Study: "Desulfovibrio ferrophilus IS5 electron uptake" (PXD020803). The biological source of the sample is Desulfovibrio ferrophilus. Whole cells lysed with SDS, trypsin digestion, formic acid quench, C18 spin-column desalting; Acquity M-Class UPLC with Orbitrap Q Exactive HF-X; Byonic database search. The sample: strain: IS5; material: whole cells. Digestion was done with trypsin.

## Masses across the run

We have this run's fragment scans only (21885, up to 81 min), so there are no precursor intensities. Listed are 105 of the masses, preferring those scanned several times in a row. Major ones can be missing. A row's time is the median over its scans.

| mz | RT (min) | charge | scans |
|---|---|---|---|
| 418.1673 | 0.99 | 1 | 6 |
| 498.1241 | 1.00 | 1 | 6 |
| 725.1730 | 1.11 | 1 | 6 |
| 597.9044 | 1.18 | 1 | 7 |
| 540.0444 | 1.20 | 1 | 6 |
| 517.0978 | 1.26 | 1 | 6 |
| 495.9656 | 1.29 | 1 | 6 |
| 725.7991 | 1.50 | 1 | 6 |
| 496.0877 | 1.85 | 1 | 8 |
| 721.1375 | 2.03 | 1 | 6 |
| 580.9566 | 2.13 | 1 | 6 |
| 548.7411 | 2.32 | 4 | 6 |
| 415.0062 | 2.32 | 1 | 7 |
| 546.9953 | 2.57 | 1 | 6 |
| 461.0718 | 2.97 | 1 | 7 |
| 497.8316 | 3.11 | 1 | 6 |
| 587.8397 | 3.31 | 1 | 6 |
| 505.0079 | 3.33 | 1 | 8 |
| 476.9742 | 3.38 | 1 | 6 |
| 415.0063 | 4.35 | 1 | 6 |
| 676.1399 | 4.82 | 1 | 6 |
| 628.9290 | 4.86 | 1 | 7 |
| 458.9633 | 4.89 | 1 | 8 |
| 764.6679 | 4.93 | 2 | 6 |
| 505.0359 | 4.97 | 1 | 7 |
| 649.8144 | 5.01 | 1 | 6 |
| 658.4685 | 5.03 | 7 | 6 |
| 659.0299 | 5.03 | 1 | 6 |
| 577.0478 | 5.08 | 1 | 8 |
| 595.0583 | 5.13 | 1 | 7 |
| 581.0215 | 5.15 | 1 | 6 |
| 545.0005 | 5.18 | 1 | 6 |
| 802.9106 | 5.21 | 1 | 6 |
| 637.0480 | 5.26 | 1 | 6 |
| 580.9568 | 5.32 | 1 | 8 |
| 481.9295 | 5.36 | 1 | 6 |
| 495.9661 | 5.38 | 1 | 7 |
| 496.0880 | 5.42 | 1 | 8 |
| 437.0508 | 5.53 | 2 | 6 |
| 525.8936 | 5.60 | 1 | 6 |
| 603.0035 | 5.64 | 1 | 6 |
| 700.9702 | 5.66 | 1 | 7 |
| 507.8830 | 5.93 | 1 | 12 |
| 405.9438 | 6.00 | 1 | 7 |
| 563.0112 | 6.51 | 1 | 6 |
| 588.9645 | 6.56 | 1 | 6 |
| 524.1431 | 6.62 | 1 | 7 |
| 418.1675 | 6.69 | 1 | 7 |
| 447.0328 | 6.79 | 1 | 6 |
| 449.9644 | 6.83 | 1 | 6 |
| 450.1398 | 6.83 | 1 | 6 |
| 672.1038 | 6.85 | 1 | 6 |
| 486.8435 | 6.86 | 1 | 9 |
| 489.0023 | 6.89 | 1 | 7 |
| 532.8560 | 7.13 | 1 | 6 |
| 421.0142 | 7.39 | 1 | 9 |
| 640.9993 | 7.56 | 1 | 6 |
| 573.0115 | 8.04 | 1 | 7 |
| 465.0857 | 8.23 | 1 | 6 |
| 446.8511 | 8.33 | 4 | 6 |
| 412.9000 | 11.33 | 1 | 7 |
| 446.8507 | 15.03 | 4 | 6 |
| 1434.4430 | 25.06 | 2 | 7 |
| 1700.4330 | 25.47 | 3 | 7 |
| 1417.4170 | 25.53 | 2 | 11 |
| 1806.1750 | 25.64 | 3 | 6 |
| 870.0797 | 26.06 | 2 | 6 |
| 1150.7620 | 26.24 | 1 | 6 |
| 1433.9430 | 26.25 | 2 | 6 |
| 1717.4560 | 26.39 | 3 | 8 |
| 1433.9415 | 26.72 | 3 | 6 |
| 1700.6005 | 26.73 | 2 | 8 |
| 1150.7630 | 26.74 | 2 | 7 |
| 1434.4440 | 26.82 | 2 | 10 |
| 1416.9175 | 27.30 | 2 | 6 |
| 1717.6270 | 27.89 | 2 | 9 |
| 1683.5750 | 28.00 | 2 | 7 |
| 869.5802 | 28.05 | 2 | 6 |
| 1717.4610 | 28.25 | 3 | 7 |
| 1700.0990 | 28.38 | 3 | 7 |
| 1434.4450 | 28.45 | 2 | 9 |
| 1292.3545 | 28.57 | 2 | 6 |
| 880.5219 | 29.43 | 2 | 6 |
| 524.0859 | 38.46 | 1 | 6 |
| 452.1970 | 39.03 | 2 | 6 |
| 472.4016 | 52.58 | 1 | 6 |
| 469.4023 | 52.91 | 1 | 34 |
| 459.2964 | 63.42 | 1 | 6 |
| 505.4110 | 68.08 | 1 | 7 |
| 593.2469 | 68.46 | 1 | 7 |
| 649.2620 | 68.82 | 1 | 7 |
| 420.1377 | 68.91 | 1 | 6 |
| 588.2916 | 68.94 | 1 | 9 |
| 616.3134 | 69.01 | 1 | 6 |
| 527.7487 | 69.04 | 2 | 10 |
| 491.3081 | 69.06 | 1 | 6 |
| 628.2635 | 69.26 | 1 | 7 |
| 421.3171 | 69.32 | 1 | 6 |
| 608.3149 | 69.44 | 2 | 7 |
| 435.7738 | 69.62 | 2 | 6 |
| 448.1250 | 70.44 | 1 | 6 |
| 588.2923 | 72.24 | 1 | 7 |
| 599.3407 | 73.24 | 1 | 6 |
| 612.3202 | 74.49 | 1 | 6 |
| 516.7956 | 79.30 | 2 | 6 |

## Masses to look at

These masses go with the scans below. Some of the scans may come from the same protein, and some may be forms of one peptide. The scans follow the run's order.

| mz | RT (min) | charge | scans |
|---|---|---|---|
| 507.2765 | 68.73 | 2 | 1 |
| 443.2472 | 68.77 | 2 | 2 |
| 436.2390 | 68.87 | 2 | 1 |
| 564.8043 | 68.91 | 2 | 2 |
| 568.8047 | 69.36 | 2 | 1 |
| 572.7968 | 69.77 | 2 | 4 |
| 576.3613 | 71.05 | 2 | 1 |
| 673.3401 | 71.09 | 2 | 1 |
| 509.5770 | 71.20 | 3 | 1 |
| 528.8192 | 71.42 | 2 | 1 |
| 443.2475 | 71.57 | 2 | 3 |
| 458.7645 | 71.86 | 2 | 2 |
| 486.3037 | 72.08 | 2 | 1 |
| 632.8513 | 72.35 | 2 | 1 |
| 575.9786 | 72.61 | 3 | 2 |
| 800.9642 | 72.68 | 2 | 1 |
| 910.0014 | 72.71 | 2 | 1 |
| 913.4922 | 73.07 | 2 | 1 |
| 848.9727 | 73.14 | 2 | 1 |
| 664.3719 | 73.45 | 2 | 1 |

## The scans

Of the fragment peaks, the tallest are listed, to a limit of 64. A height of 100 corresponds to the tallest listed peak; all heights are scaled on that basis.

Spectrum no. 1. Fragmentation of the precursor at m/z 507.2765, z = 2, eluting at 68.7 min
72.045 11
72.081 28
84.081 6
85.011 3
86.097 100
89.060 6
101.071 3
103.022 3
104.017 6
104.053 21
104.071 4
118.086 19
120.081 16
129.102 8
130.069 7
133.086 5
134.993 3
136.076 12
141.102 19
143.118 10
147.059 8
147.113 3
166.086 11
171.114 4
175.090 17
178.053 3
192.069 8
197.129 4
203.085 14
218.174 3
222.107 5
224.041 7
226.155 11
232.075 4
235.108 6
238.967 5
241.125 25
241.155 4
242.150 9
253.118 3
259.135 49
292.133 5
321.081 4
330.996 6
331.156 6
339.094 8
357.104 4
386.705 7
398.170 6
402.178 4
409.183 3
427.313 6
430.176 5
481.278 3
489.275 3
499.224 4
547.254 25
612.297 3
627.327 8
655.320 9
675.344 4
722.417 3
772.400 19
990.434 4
Ions assigned: 72.081 (imm V); 84.081 (imm K-NH3); 86.097 (imm L/I); 101.071 (a2); 118.086 (y1); 242.150 (b3); 292.133 (y2); 386.705 (y7 2+); 430.176 (internal-PTGC[+71.0371]); 481.278 (internal-PKPTG); 547.254 (y5); 655.320 (internal-PKPTGC[+71.0371]); 675.344 (y6); 722.417 (b8); 772.400 (y7)
Likeliest peptide: AGLPKPTGC[+71.0371]V
Confidence: 0.60
Source protein: TusE/DsrC/DsvC family sulfur relay protein (DFE_0248, A0A2Z6AUR2), if the peptide is right

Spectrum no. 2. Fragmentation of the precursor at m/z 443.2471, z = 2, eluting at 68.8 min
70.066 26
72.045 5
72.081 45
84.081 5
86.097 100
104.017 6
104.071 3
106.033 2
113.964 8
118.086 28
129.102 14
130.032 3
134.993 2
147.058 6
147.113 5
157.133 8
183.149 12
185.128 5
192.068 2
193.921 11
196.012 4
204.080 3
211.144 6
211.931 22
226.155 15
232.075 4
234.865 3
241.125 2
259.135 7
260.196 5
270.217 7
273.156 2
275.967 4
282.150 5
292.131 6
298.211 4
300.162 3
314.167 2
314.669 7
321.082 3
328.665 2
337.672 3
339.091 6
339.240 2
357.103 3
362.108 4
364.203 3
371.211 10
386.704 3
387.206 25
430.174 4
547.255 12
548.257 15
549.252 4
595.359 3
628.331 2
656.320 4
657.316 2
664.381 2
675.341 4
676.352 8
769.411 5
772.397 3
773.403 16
Ions assigned: 70.066 (imm P); 72.081 (imm V); 84.081 (imm K-NH3); 86.097 (imm L/I); 118.086 (y1); 183.149 (a2); 204.080 (internal-GC[+71.0371]-CO); 211.144 (b2); 226.155 (internal-PK); 232.075 (internal-GC[+71.0371]); 292.131 (y2); 339.240 (b3); 386.704 (y7 2+); 430.174 (internal-PTGC[+71.0371]); 547.255 (y5); 675.341 (y6); 772.397 (y7)
Likeliest peptide: LPKPTGC[+71.0371]V
Confidence: 0.45
Source protein: TusE/DsrC/DsvC family sulfur relay protein (DFE_0248, A0A2Z6AUR2), if the peptide is right

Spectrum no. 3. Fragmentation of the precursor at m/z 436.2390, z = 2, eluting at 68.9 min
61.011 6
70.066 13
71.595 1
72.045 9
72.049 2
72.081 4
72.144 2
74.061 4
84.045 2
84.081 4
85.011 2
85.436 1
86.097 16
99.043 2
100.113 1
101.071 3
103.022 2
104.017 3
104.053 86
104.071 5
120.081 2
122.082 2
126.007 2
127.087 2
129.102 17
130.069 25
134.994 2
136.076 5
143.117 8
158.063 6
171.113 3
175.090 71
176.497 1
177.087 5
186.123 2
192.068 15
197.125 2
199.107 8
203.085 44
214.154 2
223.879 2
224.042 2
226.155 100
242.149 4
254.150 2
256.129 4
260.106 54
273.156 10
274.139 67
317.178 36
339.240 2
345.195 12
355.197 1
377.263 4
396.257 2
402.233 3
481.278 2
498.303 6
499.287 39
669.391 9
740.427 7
Ions assigned: 70.066 (imm P); 74.061 (imm T); 84.081 (imm K-NH3); 86.097 (imm L/I); 104.053 (imm M); 143.117 (internal-GL-CO); 171.113 (internal-GL); 175.090 (a2); 177.087 (y2); 199.107 (internal-PT); 203.085 (b2); 226.155 (internal-PK); 242.149 (internal-AGL); 256.129 (y3-H2O); 260.106 (b3); 274.139 (y3); 339.240 (internal-LPK); 396.257 (internal-GLPK); 402.233 (y4); 481.278 (y5-H2O); 499.287 (y5); 669.391 (y7); 740.427 (y8)
Likeliest peptide: MAGLPKPTG
Confidence: 0.99
Source protein: TusE/DsrC/DsvC family sulfur relay protein (DFE_0248, A0A2Z6AUR2)

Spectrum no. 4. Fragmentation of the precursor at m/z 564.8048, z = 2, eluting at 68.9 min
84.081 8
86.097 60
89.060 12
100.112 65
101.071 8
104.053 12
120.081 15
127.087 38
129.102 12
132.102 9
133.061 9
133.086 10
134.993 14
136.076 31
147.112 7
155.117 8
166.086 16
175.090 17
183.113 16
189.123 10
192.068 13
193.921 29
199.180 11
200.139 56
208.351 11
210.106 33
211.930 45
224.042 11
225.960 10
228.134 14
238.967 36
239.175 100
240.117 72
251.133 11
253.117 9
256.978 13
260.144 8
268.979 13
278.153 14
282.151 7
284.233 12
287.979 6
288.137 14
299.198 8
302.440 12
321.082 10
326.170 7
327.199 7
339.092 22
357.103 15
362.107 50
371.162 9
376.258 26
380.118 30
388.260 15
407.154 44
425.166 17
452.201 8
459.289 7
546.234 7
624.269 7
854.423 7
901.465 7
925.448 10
Ions assigned: -
Likeliest peptide: none found

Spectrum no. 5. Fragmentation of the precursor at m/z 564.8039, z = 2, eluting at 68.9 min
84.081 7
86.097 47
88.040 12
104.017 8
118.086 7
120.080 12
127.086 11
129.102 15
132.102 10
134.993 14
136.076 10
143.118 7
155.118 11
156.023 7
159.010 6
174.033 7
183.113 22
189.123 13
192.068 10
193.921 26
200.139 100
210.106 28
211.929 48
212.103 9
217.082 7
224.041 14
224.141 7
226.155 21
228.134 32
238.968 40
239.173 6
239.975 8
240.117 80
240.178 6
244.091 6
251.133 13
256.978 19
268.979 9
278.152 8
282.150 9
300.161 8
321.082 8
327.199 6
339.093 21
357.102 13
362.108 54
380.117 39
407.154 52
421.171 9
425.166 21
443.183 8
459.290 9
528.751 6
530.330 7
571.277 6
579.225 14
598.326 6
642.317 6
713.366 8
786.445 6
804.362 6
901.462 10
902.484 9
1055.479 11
Ions assigned: 84.081 (imm K-NH3); 86.097 (imm L/I); 88.040 (imm D); 132.102 (y1); 189.123 (y2); 200.139 (a2); 228.134 (b2); 244.091 (internal-DGA); 459.290 (y5); 530.330 (y6); 786.445 (y9); 901.462 (y10)
Likeliest peptide: NLDGAQAKAAGL
Confidence: 0.65
Source protein: Adenylylsulfate reductase subunit alpha (DFE_2056, A0A2Z6AZV2), if the peptide is right

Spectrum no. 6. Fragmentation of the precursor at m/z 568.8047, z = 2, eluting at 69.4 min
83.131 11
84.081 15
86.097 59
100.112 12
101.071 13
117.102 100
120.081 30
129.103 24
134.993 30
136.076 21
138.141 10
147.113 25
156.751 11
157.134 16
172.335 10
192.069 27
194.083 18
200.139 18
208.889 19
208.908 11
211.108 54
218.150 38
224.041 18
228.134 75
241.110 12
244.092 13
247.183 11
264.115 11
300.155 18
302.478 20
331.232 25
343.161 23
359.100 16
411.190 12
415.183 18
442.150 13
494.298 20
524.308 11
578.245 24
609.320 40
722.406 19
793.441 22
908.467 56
Ions assigned: 84.081 (imm K-NH3); 86.097 (imm L/I); 101.071 (imm Q); 129.103 (y1-H2O); 136.076 (imm Y); 147.113 (y1); 200.139 (a2); 211.108 (b2-NH3); 218.150 (y2); 228.134 (b2); 244.092 (internal-QD); 300.155 (internal-DAI); 331.232 (y3); 343.161 (b3); 415.183 (internal-DAID); 494.298 (y4); 609.320 (y5); 722.406 (y6); 793.441 (y7); 908.467 (y8)
Likeliest peptide: VQDAIDYIAK with an M+1 precursor
Confidence: 0.99
Source protein: Acyl carrier protein (acpP, A0A2Z6B0G4)

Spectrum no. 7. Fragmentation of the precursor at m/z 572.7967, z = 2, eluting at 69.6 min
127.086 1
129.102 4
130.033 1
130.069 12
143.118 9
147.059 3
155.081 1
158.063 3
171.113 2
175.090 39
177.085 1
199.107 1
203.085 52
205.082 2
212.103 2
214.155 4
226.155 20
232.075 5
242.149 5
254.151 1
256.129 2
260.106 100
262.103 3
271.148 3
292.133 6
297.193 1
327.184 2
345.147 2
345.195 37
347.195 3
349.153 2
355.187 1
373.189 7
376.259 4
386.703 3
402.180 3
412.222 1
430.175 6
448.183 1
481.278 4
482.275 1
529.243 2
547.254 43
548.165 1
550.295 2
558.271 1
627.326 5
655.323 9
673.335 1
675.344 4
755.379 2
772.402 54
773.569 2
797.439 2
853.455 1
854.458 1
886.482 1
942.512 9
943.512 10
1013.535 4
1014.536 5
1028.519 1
Compared with scan 3, this peptide measures about 273.12 Da heavier. Recurring here: scan 3's b2 and b3. Shifted by that mass: scan 3's y3 to 547.254 (y5 here), y4 to 675.344 (y6 here), y5 to 772.402 (y7 here), y7 to 942.512 (y9 here), y8 to 1013.535 (y10 here).
Ions assigned: 143.118 (internal-GL-CO); 171.113 (internal-GL); 175.090 (a2); 199.107 (internal-PT); 203.085 (b2); 226.155 (internal-PK); 232.075 (internal-GC[+71.0371]); 242.149 (internal-AGL); 256.129 (internal-PTG); 260.106 (b3); 292.133 (y2); 345.195 (a4); 349.153 (y3); 373.189 (b4); 386.703 (y7 2+); 430.175 (internal-PTGC[+71.0371]); 481.278 (internal-PKPTG); 529.243 (y5-H2O); 547.254 (y5); 655.323 (internal-PKPTGC[+71.0371]); 675.344 (y6); 755.379 (y7-NH3); 772.402 (y7); 853.455 (b9); 854.458 (b9 iso1); 942.512 (y9); 943.512 (y9 iso1); 1013.535 (y10); 1014.536 (y10 iso1)
Likeliest peptide: MAGLPKPTGC[+71.0371]V
Confidence: 0.90
Source protein: TusE/DsrC/DsvC family sulfur relay protein (DFE_0248, A0A2Z6AUR2)

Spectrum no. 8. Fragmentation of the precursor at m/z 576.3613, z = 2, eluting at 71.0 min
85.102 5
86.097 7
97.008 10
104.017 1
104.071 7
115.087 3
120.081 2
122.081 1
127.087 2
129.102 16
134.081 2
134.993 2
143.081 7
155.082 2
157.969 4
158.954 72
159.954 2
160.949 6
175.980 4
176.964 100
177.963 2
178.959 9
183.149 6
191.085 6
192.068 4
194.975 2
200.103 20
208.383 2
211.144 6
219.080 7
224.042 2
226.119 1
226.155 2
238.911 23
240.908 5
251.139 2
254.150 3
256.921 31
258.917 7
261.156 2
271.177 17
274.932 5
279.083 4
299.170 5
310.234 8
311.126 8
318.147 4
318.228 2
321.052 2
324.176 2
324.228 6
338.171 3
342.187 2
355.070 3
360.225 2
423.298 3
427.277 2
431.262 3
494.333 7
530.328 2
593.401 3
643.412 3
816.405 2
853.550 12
Ions assigned: 86.097 (imm L/I); 115.087 (a2); 129.102 (y1-H2O); 143.081 (b2); 200.103 (b3); 261.156 (y2); 271.177 (a4); 299.170 (b4); 360.225 (y3); 427.277 (y8 2+); 431.262 (y4); 530.328 (y5); 643.412 (y6); 853.550 (y8)
Likeliest peptide: AAGVPIIVAVNK
Confidence: 0.90
Source protein: Translation initiation factor IF-2 (infB, A0A2Z6AXI5)

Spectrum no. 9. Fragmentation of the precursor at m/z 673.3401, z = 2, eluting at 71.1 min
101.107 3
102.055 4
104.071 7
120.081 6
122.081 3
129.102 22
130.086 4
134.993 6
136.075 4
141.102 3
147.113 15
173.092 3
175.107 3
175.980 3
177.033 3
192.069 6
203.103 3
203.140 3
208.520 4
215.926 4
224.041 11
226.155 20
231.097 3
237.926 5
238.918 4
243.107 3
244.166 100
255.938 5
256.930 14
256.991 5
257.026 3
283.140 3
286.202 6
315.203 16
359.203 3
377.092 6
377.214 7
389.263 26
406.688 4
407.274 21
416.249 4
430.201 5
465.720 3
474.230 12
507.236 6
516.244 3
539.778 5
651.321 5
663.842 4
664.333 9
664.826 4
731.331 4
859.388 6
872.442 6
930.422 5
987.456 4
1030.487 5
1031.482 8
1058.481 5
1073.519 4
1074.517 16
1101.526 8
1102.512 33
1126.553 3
Ions assigned: 101.107 (imm K); 102.055 (imm E); 129.102 (y1-H2O); 130.086 (y1-NH3); 147.113 (y1); 173.092 (internal-AT); 175.107 (a2); 203.103 (b2); 226.155 (y2-H2O); 244.166 (y2); 315.203 (y3); 359.203 (b3); 416.249 (y4); 430.201 (b9 2+); 465.720 (b10 2+); 474.230 (b4); 507.236 (b11-H2O 2+); 516.244 (b11 2+); 664.333 (precursor-H2O 2+); 664.826 (precursor-NH3 2+); 731.331 (b7); 859.388 (b9); 872.442 (y10); 930.422 (b10); 987.456 (y11); 1031.482 (b11); 1074.517 (a12); 1102.512 (b12); 1126.553 (y12-NH3)
Likeliest peptide: TTRN[Deamidated]GAEGAATAPK
Confidence: 0.99
Source protein: Protein translocase subunit SecE (secE, A0A2Z6AV53)

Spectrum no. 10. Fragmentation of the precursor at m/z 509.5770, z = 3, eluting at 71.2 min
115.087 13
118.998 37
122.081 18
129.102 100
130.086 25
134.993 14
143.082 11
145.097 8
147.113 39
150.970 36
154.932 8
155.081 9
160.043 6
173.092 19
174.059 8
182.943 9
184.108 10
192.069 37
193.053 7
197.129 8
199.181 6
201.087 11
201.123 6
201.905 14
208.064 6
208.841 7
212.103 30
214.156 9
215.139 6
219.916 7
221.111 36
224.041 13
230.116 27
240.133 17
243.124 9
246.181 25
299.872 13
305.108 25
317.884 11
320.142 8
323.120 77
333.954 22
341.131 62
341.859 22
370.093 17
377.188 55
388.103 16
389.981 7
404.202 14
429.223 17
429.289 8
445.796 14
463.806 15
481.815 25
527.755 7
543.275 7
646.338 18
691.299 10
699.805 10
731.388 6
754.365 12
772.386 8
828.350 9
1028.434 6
Ions assigned: 129.102 (y1-H2O); 130.086 (y1-NH3); 147.113 (y1); 240.133 (b2-NH3); 246.181 (y2); 691.299 (y12-NH3 2+); 699.805 (y12 2+); 828.350 (y7); 1028.434 (y9)
Likeliest peptide: KQIEEAGAEC[Propionamide]EVK plus a sodium ion in place of a proton (+21.982 Da), site not determined
Confidence: 0.40
Source protein: Large ribosomal subunit protein bL12 (rplL, A0A2Z6AV48), if the peptide is right

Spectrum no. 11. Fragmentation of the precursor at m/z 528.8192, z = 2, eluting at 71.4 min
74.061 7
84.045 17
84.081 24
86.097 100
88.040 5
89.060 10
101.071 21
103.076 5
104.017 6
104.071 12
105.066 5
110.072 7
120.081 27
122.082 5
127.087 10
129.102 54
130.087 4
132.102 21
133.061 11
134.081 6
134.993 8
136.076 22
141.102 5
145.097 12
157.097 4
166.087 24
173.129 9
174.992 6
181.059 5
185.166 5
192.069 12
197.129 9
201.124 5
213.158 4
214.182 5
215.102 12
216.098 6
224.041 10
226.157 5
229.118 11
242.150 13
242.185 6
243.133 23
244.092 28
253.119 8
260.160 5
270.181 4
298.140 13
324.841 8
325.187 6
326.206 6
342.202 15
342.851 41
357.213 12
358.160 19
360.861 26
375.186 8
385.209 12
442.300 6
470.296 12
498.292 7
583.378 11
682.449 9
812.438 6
Ions assigned: 84.045 (imm Q-NH3); 84.081 (imm K-NH3); 86.097 (imm L/I); 88.040 (imm D); 101.071 (imm Q); 132.102 (y1); 242.150 (y2-H2O); 242.185 (b2); 243.133 (y2-NH3); 260.160 (y2); 342.202 (internal-DII); 357.213 (b3); 358.160 (y3-NH3); 375.186 (y3); 442.300 (a4); 470.296 (b4); 583.378 (b5); 682.449 (b6)
Likeliest peptide: IKDIIVDQL
Confidence: 0.99
Source protein: Acyl carrier protein (acpP, A0A2Z6B0G4)

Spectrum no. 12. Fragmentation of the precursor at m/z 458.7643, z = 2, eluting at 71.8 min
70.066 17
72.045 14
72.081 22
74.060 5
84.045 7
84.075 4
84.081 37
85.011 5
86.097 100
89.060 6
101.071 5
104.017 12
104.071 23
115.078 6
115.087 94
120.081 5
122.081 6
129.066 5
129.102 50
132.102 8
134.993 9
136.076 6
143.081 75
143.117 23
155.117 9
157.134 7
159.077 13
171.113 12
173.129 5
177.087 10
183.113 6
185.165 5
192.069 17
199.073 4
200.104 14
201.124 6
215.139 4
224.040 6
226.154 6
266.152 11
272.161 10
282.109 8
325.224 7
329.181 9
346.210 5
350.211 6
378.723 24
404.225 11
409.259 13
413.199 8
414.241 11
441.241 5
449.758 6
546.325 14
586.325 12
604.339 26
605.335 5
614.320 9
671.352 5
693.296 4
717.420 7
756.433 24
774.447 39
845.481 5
Ions assigned: 72.045 (y1-H2O); 74.060 (imm T); 86.097 (imm L/I); 115.087 (a2); 129.066 (y2-H2O); 143.081 (b2); 143.117 (internal-GL-CO); 159.077 (internal-TG); 171.113 (internal-GL); 173.129 (internal-LS-CO); 183.113 (internal-LS-H2O); 200.104 (b3); 201.124 (internal-LS); 329.181 (internal-AGLS); 350.211 (y7-H2O 2+); 378.723 (y8-H2O 2+); 404.225 (y4); 414.241 (b9 2+); 449.758 (precursor-H2O 2+); 586.325 (y6-H2O); 604.339 (y6); 717.420 (y7); 756.433 (y8-H2O); 774.447 (y8); 845.481 (y9)
Likeliest peptide: AAGLSLRTGA
Confidence: 0.99
Source protein: Adenylylsulfate reductase subunit alpha (DFE_2056, A0A2Z6AZV2)

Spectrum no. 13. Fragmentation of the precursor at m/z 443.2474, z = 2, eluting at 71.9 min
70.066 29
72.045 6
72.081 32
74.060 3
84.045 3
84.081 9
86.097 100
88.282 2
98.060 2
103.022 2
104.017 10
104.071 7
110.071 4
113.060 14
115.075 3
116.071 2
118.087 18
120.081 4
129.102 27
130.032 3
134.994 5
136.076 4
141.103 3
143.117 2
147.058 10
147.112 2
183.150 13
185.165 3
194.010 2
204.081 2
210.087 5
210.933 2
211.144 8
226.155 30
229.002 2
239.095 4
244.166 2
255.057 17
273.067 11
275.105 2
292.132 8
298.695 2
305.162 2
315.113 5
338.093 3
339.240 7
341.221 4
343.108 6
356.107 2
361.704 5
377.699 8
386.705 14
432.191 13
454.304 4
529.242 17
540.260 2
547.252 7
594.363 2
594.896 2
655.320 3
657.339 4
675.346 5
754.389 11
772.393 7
Compared with scan 7, this peptide measures about 259.10 Da lighter. Shared peaks include scan 7's y2, y5, y6, y7 and y7 2+. Shifted by that mass: that scan's b9 to 594.363 (b6 here).
Ions assigned: 70.066 (imm P); 72.081 (imm V); 74.060 (imm T); 84.081 (imm K-NH3); 86.097 (imm L/I); 118.087 (y1); 183.150 (a2); 211.144 (b2); 226.155 (internal-PK); 292.132 (y2); 339.240 (b3); 377.699 (y7-H2O 2+); 386.705 (y7 2+); 432.191 (y4-H2O); 529.242 (y5-H2O); 547.252 (y5); 594.363 (b6); 655.320 (internal-PKPTGC[+71.0371]); 657.339 (y6-H2O); 675.346 (y6); 754.389 (y7-H2O); 772.393 (y7)
Likeliest peptide: LPKPTGC[+71.0371]V
Confidence: 0.65
Source protein: TusE/DsrC/DsvC family sulfur relay protein (DFE_0248, A0A2Z6AUR2), if the peptide is right

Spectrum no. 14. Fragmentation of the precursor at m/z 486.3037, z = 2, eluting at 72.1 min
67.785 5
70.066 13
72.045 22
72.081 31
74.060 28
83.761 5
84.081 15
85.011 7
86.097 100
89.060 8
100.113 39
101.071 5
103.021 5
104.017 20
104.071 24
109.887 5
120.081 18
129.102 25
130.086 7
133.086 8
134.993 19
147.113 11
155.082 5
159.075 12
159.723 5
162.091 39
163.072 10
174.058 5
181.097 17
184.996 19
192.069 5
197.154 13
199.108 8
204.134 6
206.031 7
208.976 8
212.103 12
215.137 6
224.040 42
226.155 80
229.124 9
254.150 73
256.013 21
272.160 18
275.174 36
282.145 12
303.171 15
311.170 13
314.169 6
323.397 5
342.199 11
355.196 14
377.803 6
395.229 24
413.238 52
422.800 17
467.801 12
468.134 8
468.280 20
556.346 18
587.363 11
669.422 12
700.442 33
Ions assigned: 74.060 (a1); 84.081 (imm K-NH3); 86.097 (imm L/I); 129.102 (y1-H2O); 130.086 (y1-NH3); 147.113 (y1); 159.075 (b2); 204.134 (y2); 254.150 (b3-H2O); 272.160 (b3); 587.363 (y5); 700.442 (y6)
Likeliest peptide: TGIINRLGK
Confidence: 0.98
Source protein: Elongation factor G (DFE_0082, A0A2Z6AUA4)

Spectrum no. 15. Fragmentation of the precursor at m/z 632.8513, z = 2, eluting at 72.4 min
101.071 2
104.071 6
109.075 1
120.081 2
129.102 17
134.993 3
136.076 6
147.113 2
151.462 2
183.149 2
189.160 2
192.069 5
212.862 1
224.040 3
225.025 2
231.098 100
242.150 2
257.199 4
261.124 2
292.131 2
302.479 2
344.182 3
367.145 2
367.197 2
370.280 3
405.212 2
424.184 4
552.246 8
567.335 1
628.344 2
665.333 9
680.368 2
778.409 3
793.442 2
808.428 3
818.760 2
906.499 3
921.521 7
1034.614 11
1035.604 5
Ions assigned: 101.071 (imm Q); 136.076 (imm Y); 231.098 (y2); 242.150 (internal-QI); 257.199 (b2); 261.124 (internal-PY); 292.131 (internal-YQ); 344.182 (y3); 405.212 (internal-YQI); 424.184 (internal-PYY); 552.246 (internal-PYYQ); 665.333 (internal-PYYQI); 680.368 (b5); 808.428 (b6); 921.521 (b7); 1034.614 (b8)
Likeliest peptide: KKPYYQIIPD
Confidence: 0.98
Source protein: Adenylylsulfate reductase subunit alpha (DFE_2056, A0A2Z6AZV2)

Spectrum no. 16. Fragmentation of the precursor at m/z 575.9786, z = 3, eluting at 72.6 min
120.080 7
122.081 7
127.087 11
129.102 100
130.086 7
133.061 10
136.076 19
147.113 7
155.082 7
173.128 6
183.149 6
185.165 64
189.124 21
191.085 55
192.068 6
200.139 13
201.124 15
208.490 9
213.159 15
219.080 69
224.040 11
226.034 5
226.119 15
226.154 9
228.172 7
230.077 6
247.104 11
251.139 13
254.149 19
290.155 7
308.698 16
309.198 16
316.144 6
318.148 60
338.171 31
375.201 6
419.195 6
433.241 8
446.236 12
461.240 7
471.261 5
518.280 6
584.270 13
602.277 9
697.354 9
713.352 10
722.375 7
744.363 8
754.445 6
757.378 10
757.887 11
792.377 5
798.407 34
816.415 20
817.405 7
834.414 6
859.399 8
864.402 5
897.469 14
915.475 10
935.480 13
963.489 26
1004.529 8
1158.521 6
Ions assigned: 133.061 (y1); 136.076 (imm Y); 185.165 (a2); 213.159 (b2); 230.077 (y2-NH3); 247.104 (y2); 375.201 (y3); 446.236 (y4); 722.375 (y6); 754.445 (b7); 757.378 (y13 2+); 798.407 (y14-NH3 2+); 859.399 (y7); 1004.529 (b9); 1158.521 (y10)
Likeliest peptide: LVKVQDAIDYIAKNN and a sodium ion in place of a proton (+21.982 Da), position not fixed by the fragments
Confidence: 0.90
Source protein: Acyl carrier protein (acpP, A0A2Z6B0G4)

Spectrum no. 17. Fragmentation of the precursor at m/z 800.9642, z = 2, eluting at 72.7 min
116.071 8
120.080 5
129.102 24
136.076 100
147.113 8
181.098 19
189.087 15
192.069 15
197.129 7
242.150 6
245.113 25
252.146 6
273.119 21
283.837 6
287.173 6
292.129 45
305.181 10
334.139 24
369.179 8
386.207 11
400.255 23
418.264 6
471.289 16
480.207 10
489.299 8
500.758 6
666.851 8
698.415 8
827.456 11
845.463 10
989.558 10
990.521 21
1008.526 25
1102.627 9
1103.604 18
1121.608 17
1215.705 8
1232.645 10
Ions assigned: 120.080 (imm F); 129.102 (y1-H2O); 147.113 (y1); 273.119 (b3); 369.179 (b4-NH3); 386.207 (b4); 989.558 (y9); 1102.627 (y10); 1215.705 (y11)
Likeliest peptide: SNAIIIGFNVRPTAK
Confidence: 0.90
Source protein: Translation initiation factor IF-2 (infB, A0A2Z6AXI5)

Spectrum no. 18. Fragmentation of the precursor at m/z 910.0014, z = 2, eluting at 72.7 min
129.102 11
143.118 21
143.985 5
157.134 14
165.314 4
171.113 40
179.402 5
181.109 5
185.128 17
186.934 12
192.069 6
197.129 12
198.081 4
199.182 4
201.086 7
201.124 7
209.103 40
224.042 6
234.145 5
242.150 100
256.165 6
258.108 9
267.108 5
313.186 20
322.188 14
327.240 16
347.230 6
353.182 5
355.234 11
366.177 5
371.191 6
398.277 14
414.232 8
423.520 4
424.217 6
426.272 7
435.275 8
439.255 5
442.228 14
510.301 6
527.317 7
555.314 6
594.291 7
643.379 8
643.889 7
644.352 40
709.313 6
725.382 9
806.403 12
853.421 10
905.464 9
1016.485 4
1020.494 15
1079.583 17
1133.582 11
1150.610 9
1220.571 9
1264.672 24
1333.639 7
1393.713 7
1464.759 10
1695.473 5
Ions assigned: 143.118 (a2); 171.113 (b2); 242.150 (b3); 256.165 (internal-AIA); 327.240 (a4); 355.234 (b4); 366.177 (internal-VEH); 398.277 (a5); 426.272 (b5); 527.317 (a6); 555.314 (b6); 725.382 (y6); 1264.672 (y11); 1393.713 (y12); 1464.759 (y13)
Likeliest peptide: GIAIAEPTIVEHEVDIL
Confidence: 0.80
Source protein: Adenylylsulfate reductase subunit alpha (DFE_2056, A0A2Z6AZV2), if the peptide is right

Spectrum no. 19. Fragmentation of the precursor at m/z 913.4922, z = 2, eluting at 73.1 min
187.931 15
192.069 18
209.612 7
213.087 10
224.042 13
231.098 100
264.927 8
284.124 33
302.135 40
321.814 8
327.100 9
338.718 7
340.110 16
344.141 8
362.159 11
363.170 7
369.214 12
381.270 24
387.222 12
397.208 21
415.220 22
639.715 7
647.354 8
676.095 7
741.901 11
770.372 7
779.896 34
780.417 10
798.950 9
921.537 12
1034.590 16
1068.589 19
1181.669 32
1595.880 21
Ions assigned: 213.087 (b2-H2O); 231.098 (b2); 284.124 (b3-H2O); 302.135 (b3); 387.222 (a4); 397.208 (b4-H2O); 415.220 (b4); 741.901 (b12 2+); 1595.880 (b13)
Likeliest peptide: ETAIFKKPYYQIIPD
Confidence: 0.80
Source protein: Adenylylsulfate reductase subunit alpha (DFE_2056, A0A2Z6AZV2), if the peptide is right

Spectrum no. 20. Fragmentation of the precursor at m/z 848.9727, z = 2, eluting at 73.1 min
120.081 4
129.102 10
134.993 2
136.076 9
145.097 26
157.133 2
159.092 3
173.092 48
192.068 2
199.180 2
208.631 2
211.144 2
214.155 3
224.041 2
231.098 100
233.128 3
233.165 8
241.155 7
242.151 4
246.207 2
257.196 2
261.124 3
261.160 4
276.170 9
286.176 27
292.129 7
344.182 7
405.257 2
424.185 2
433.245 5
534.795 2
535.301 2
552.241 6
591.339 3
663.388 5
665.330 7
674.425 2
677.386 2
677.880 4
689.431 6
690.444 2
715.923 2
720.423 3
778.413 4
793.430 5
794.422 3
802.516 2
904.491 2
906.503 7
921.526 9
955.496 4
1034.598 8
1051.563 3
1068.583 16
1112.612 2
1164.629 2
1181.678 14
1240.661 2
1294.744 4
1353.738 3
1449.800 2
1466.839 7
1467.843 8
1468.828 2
Compared with scan 15, this peptide measures about 432.24 Da heavier. Recurring here: scan 15's y2 and y3. Moved by the same mass: scan 15's b2 to 689.431 (b6 here), b5 to 1112.612 (b9 here), b6 to 1240.661 (b10 here), b7 to 1353.738 (b11 here), b8 to 1466.839 (b12 here).
Ions assigned: 120.081 (imm F); 136.076 (imm Y); 145.097 (a2); 173.092 (b2); 211.144 (internal-IP); 214.155 (internal-QI-CO); 231.098 (y2); 233.128 (internal-PY-CO); 233.165 (internal-IF-CO); 242.151 (internal-QI); 257.196 (internal-KK); 261.124 (internal-PY); 261.160 (internal-IF); 276.170 (internal-FK); 286.176 (b3); 292.129 (internal-YQ); 344.182 (y3); 424.185 (internal-PYY); 433.245 (b4); 552.241 (internal-PYYQ); 665.330 (internal-PYYQI); 677.386 (b11 2+); 689.431 (b6); 778.413 (internal-PYYQII); 1112.612 (b9); 1240.661 (b10); 1353.738 (b11); 1449.800 (b12-NH3); 1466.839 (b12); 1467.843 (b12 iso1)
Likeliest peptide: TAIFKKPYYQIIPD
Confidence: 0.99
Source protein: Adenylylsulfate reductase subunit alpha (DFE_2056, A0A2Z6AZV2)

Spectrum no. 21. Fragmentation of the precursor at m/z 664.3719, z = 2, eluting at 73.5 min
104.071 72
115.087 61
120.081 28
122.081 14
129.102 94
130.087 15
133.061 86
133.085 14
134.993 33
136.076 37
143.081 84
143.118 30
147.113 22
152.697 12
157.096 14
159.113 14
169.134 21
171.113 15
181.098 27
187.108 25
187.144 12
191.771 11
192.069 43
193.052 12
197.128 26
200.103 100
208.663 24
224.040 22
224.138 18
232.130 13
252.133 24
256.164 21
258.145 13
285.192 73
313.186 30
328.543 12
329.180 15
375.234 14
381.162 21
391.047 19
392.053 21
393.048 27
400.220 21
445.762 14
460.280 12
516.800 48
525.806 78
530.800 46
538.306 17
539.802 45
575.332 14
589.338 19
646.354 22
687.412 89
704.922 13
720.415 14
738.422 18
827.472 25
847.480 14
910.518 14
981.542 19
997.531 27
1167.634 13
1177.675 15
Ions assigned: 115.087 (a2); 133.061 (y1); 143.081 (b2); 200.103 (b3); 232.130 (y2); 258.145 (internal-GLS); 285.192 (a4); 313.186 (b4); 329.180 (y3); 400.220 (b5); 539.802 (b12-H2O 2+); 589.338 (b13-H2O 2+); 827.472 (b9); 910.518 (y9-H2O); 981.542 (b11-H2O); 997.531 (y10-H2O); 1167.634 (y12-H2O); 1177.675 (b13-H2O)
Likeliest peptide: AAGLSLRTGATPVN
Confidence: 0.99
Source protein: Adenylylsulfate reductase subunit alpha (DFE_2056, A0A2Z6AZV2)

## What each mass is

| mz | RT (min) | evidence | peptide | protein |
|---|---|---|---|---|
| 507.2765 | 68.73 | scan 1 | AGLPKPTGC[+71.0371]V (uncertain) | TusE/DsrC/DsvC family sulfur relay protein (A0A2Z6AUR2), if the peptide is right |
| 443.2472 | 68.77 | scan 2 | LPKPTGC[+71.0371]V (only a guess) | TusE/DsrC/DsvC family sulfur relay protein (A0A2Z6AUR2), if the peptide is right |
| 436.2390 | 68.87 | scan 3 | MAGLPKPTG | TusE/DsrC/DsvC family sulfur relay protein (A0A2Z6AUR2) |
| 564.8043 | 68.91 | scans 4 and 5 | NLDGAQAKAAGL (uncertain) | Adenylylsulfate reductase subunit alpha (A0A2Z6AZV2), if the peptide is right |
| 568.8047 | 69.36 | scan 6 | VQDAIDYIAK with an M+1 precursor | acpP |
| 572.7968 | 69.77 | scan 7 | MAGLPKPTGC[+71.0371]V | TusE/DsrC/DsvC family sulfur relay protein (A0A2Z6AUR2) |
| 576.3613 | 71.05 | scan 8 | AAGVPIIVAVNK | infB |
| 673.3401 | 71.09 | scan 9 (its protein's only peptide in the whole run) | TTRN[Deamidated]GAEGAATAPK | secE (rests on one peptide) |
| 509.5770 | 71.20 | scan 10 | KQIEEAGAEC[Propionamide]EVK plus a sodium ion in place of a proton (+21.982 Da), site not determined (only a guess) | rplL, if the peptide is right |
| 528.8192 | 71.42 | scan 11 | IKDIIVDQL | acpP |
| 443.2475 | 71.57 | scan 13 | LPKPTGC[+71.0371]V (uncertain) | TusE/DsrC/DsvC family sulfur relay protein (A0A2Z6AUR2), if the peptide is right |
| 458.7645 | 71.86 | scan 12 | AAGLSLRTGA | Adenylylsulfate reductase subunit alpha (A0A2Z6AZV2) |
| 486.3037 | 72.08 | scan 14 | TGIINRLGK | Elongation factor G (A0A2Z6AUA4) |
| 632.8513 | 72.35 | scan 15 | KKPYYQIIPD | Adenylylsulfate reductase subunit alpha (A0A2Z6AZV2) |
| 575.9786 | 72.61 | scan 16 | LVKVQDAIDYIAKNN and a sodium ion in place of a proton (+21.982 Da), position not fixed by the fragments | acpP |
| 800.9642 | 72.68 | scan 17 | SNAIIIGFNVRPTAK | infB |
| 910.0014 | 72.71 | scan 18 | GIAIAEPTIVEHEVDIL (uncertain) | Adenylylsulfate reductase subunit alpha (A0A2Z6AZV2), if the peptide is right |
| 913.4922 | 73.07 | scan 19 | ETAIFKKPYYQIIPD (uncertain) | Adenylylsulfate reductase subunit alpha (A0A2Z6AZV2), if the peptide is right |
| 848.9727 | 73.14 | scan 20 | TAIFKKPYYQIIPD | Adenylylsulfate reductase subunit alpha (A0A2Z6AZV2) |
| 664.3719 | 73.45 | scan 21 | AAGLSLRTGATPVN | Adenylylsulfate reductase subunit alpha (A0A2Z6AZV2) |

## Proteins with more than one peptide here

- Scans 3 and 7: 2 peptides of TusE/DsrC/DsvC family sulfur relay protein (DFE_0248, A0A2Z6AUR2). These scans cover residues 95-105 of its 105 residues. Scans 1, 2 and 13 may belong here too.
- Scans 6, 11 and 16: 3 peptides of Acyl carrier protein (acpP, A0A2Z6B0G4). These scans cover residues 7-15 and 62-76 of its 76 residues.
- Scans 8 and 17: 2 peptides of Translation initiation factor IF-2 (infB, A0A2Z6AXI5). These scans cover residues 616-627 and 867-881 of its 1018 residues.
- Scans 12, 15, 20 and 21: 4 peptides of Adenylylsulfate reductase subunit alpha (DFE_2056, A0A2Z6AZV2). These scans cover residues 144-157 and 651-664 of its 664 residues. Scans 5, 18 and 19 may belong here too.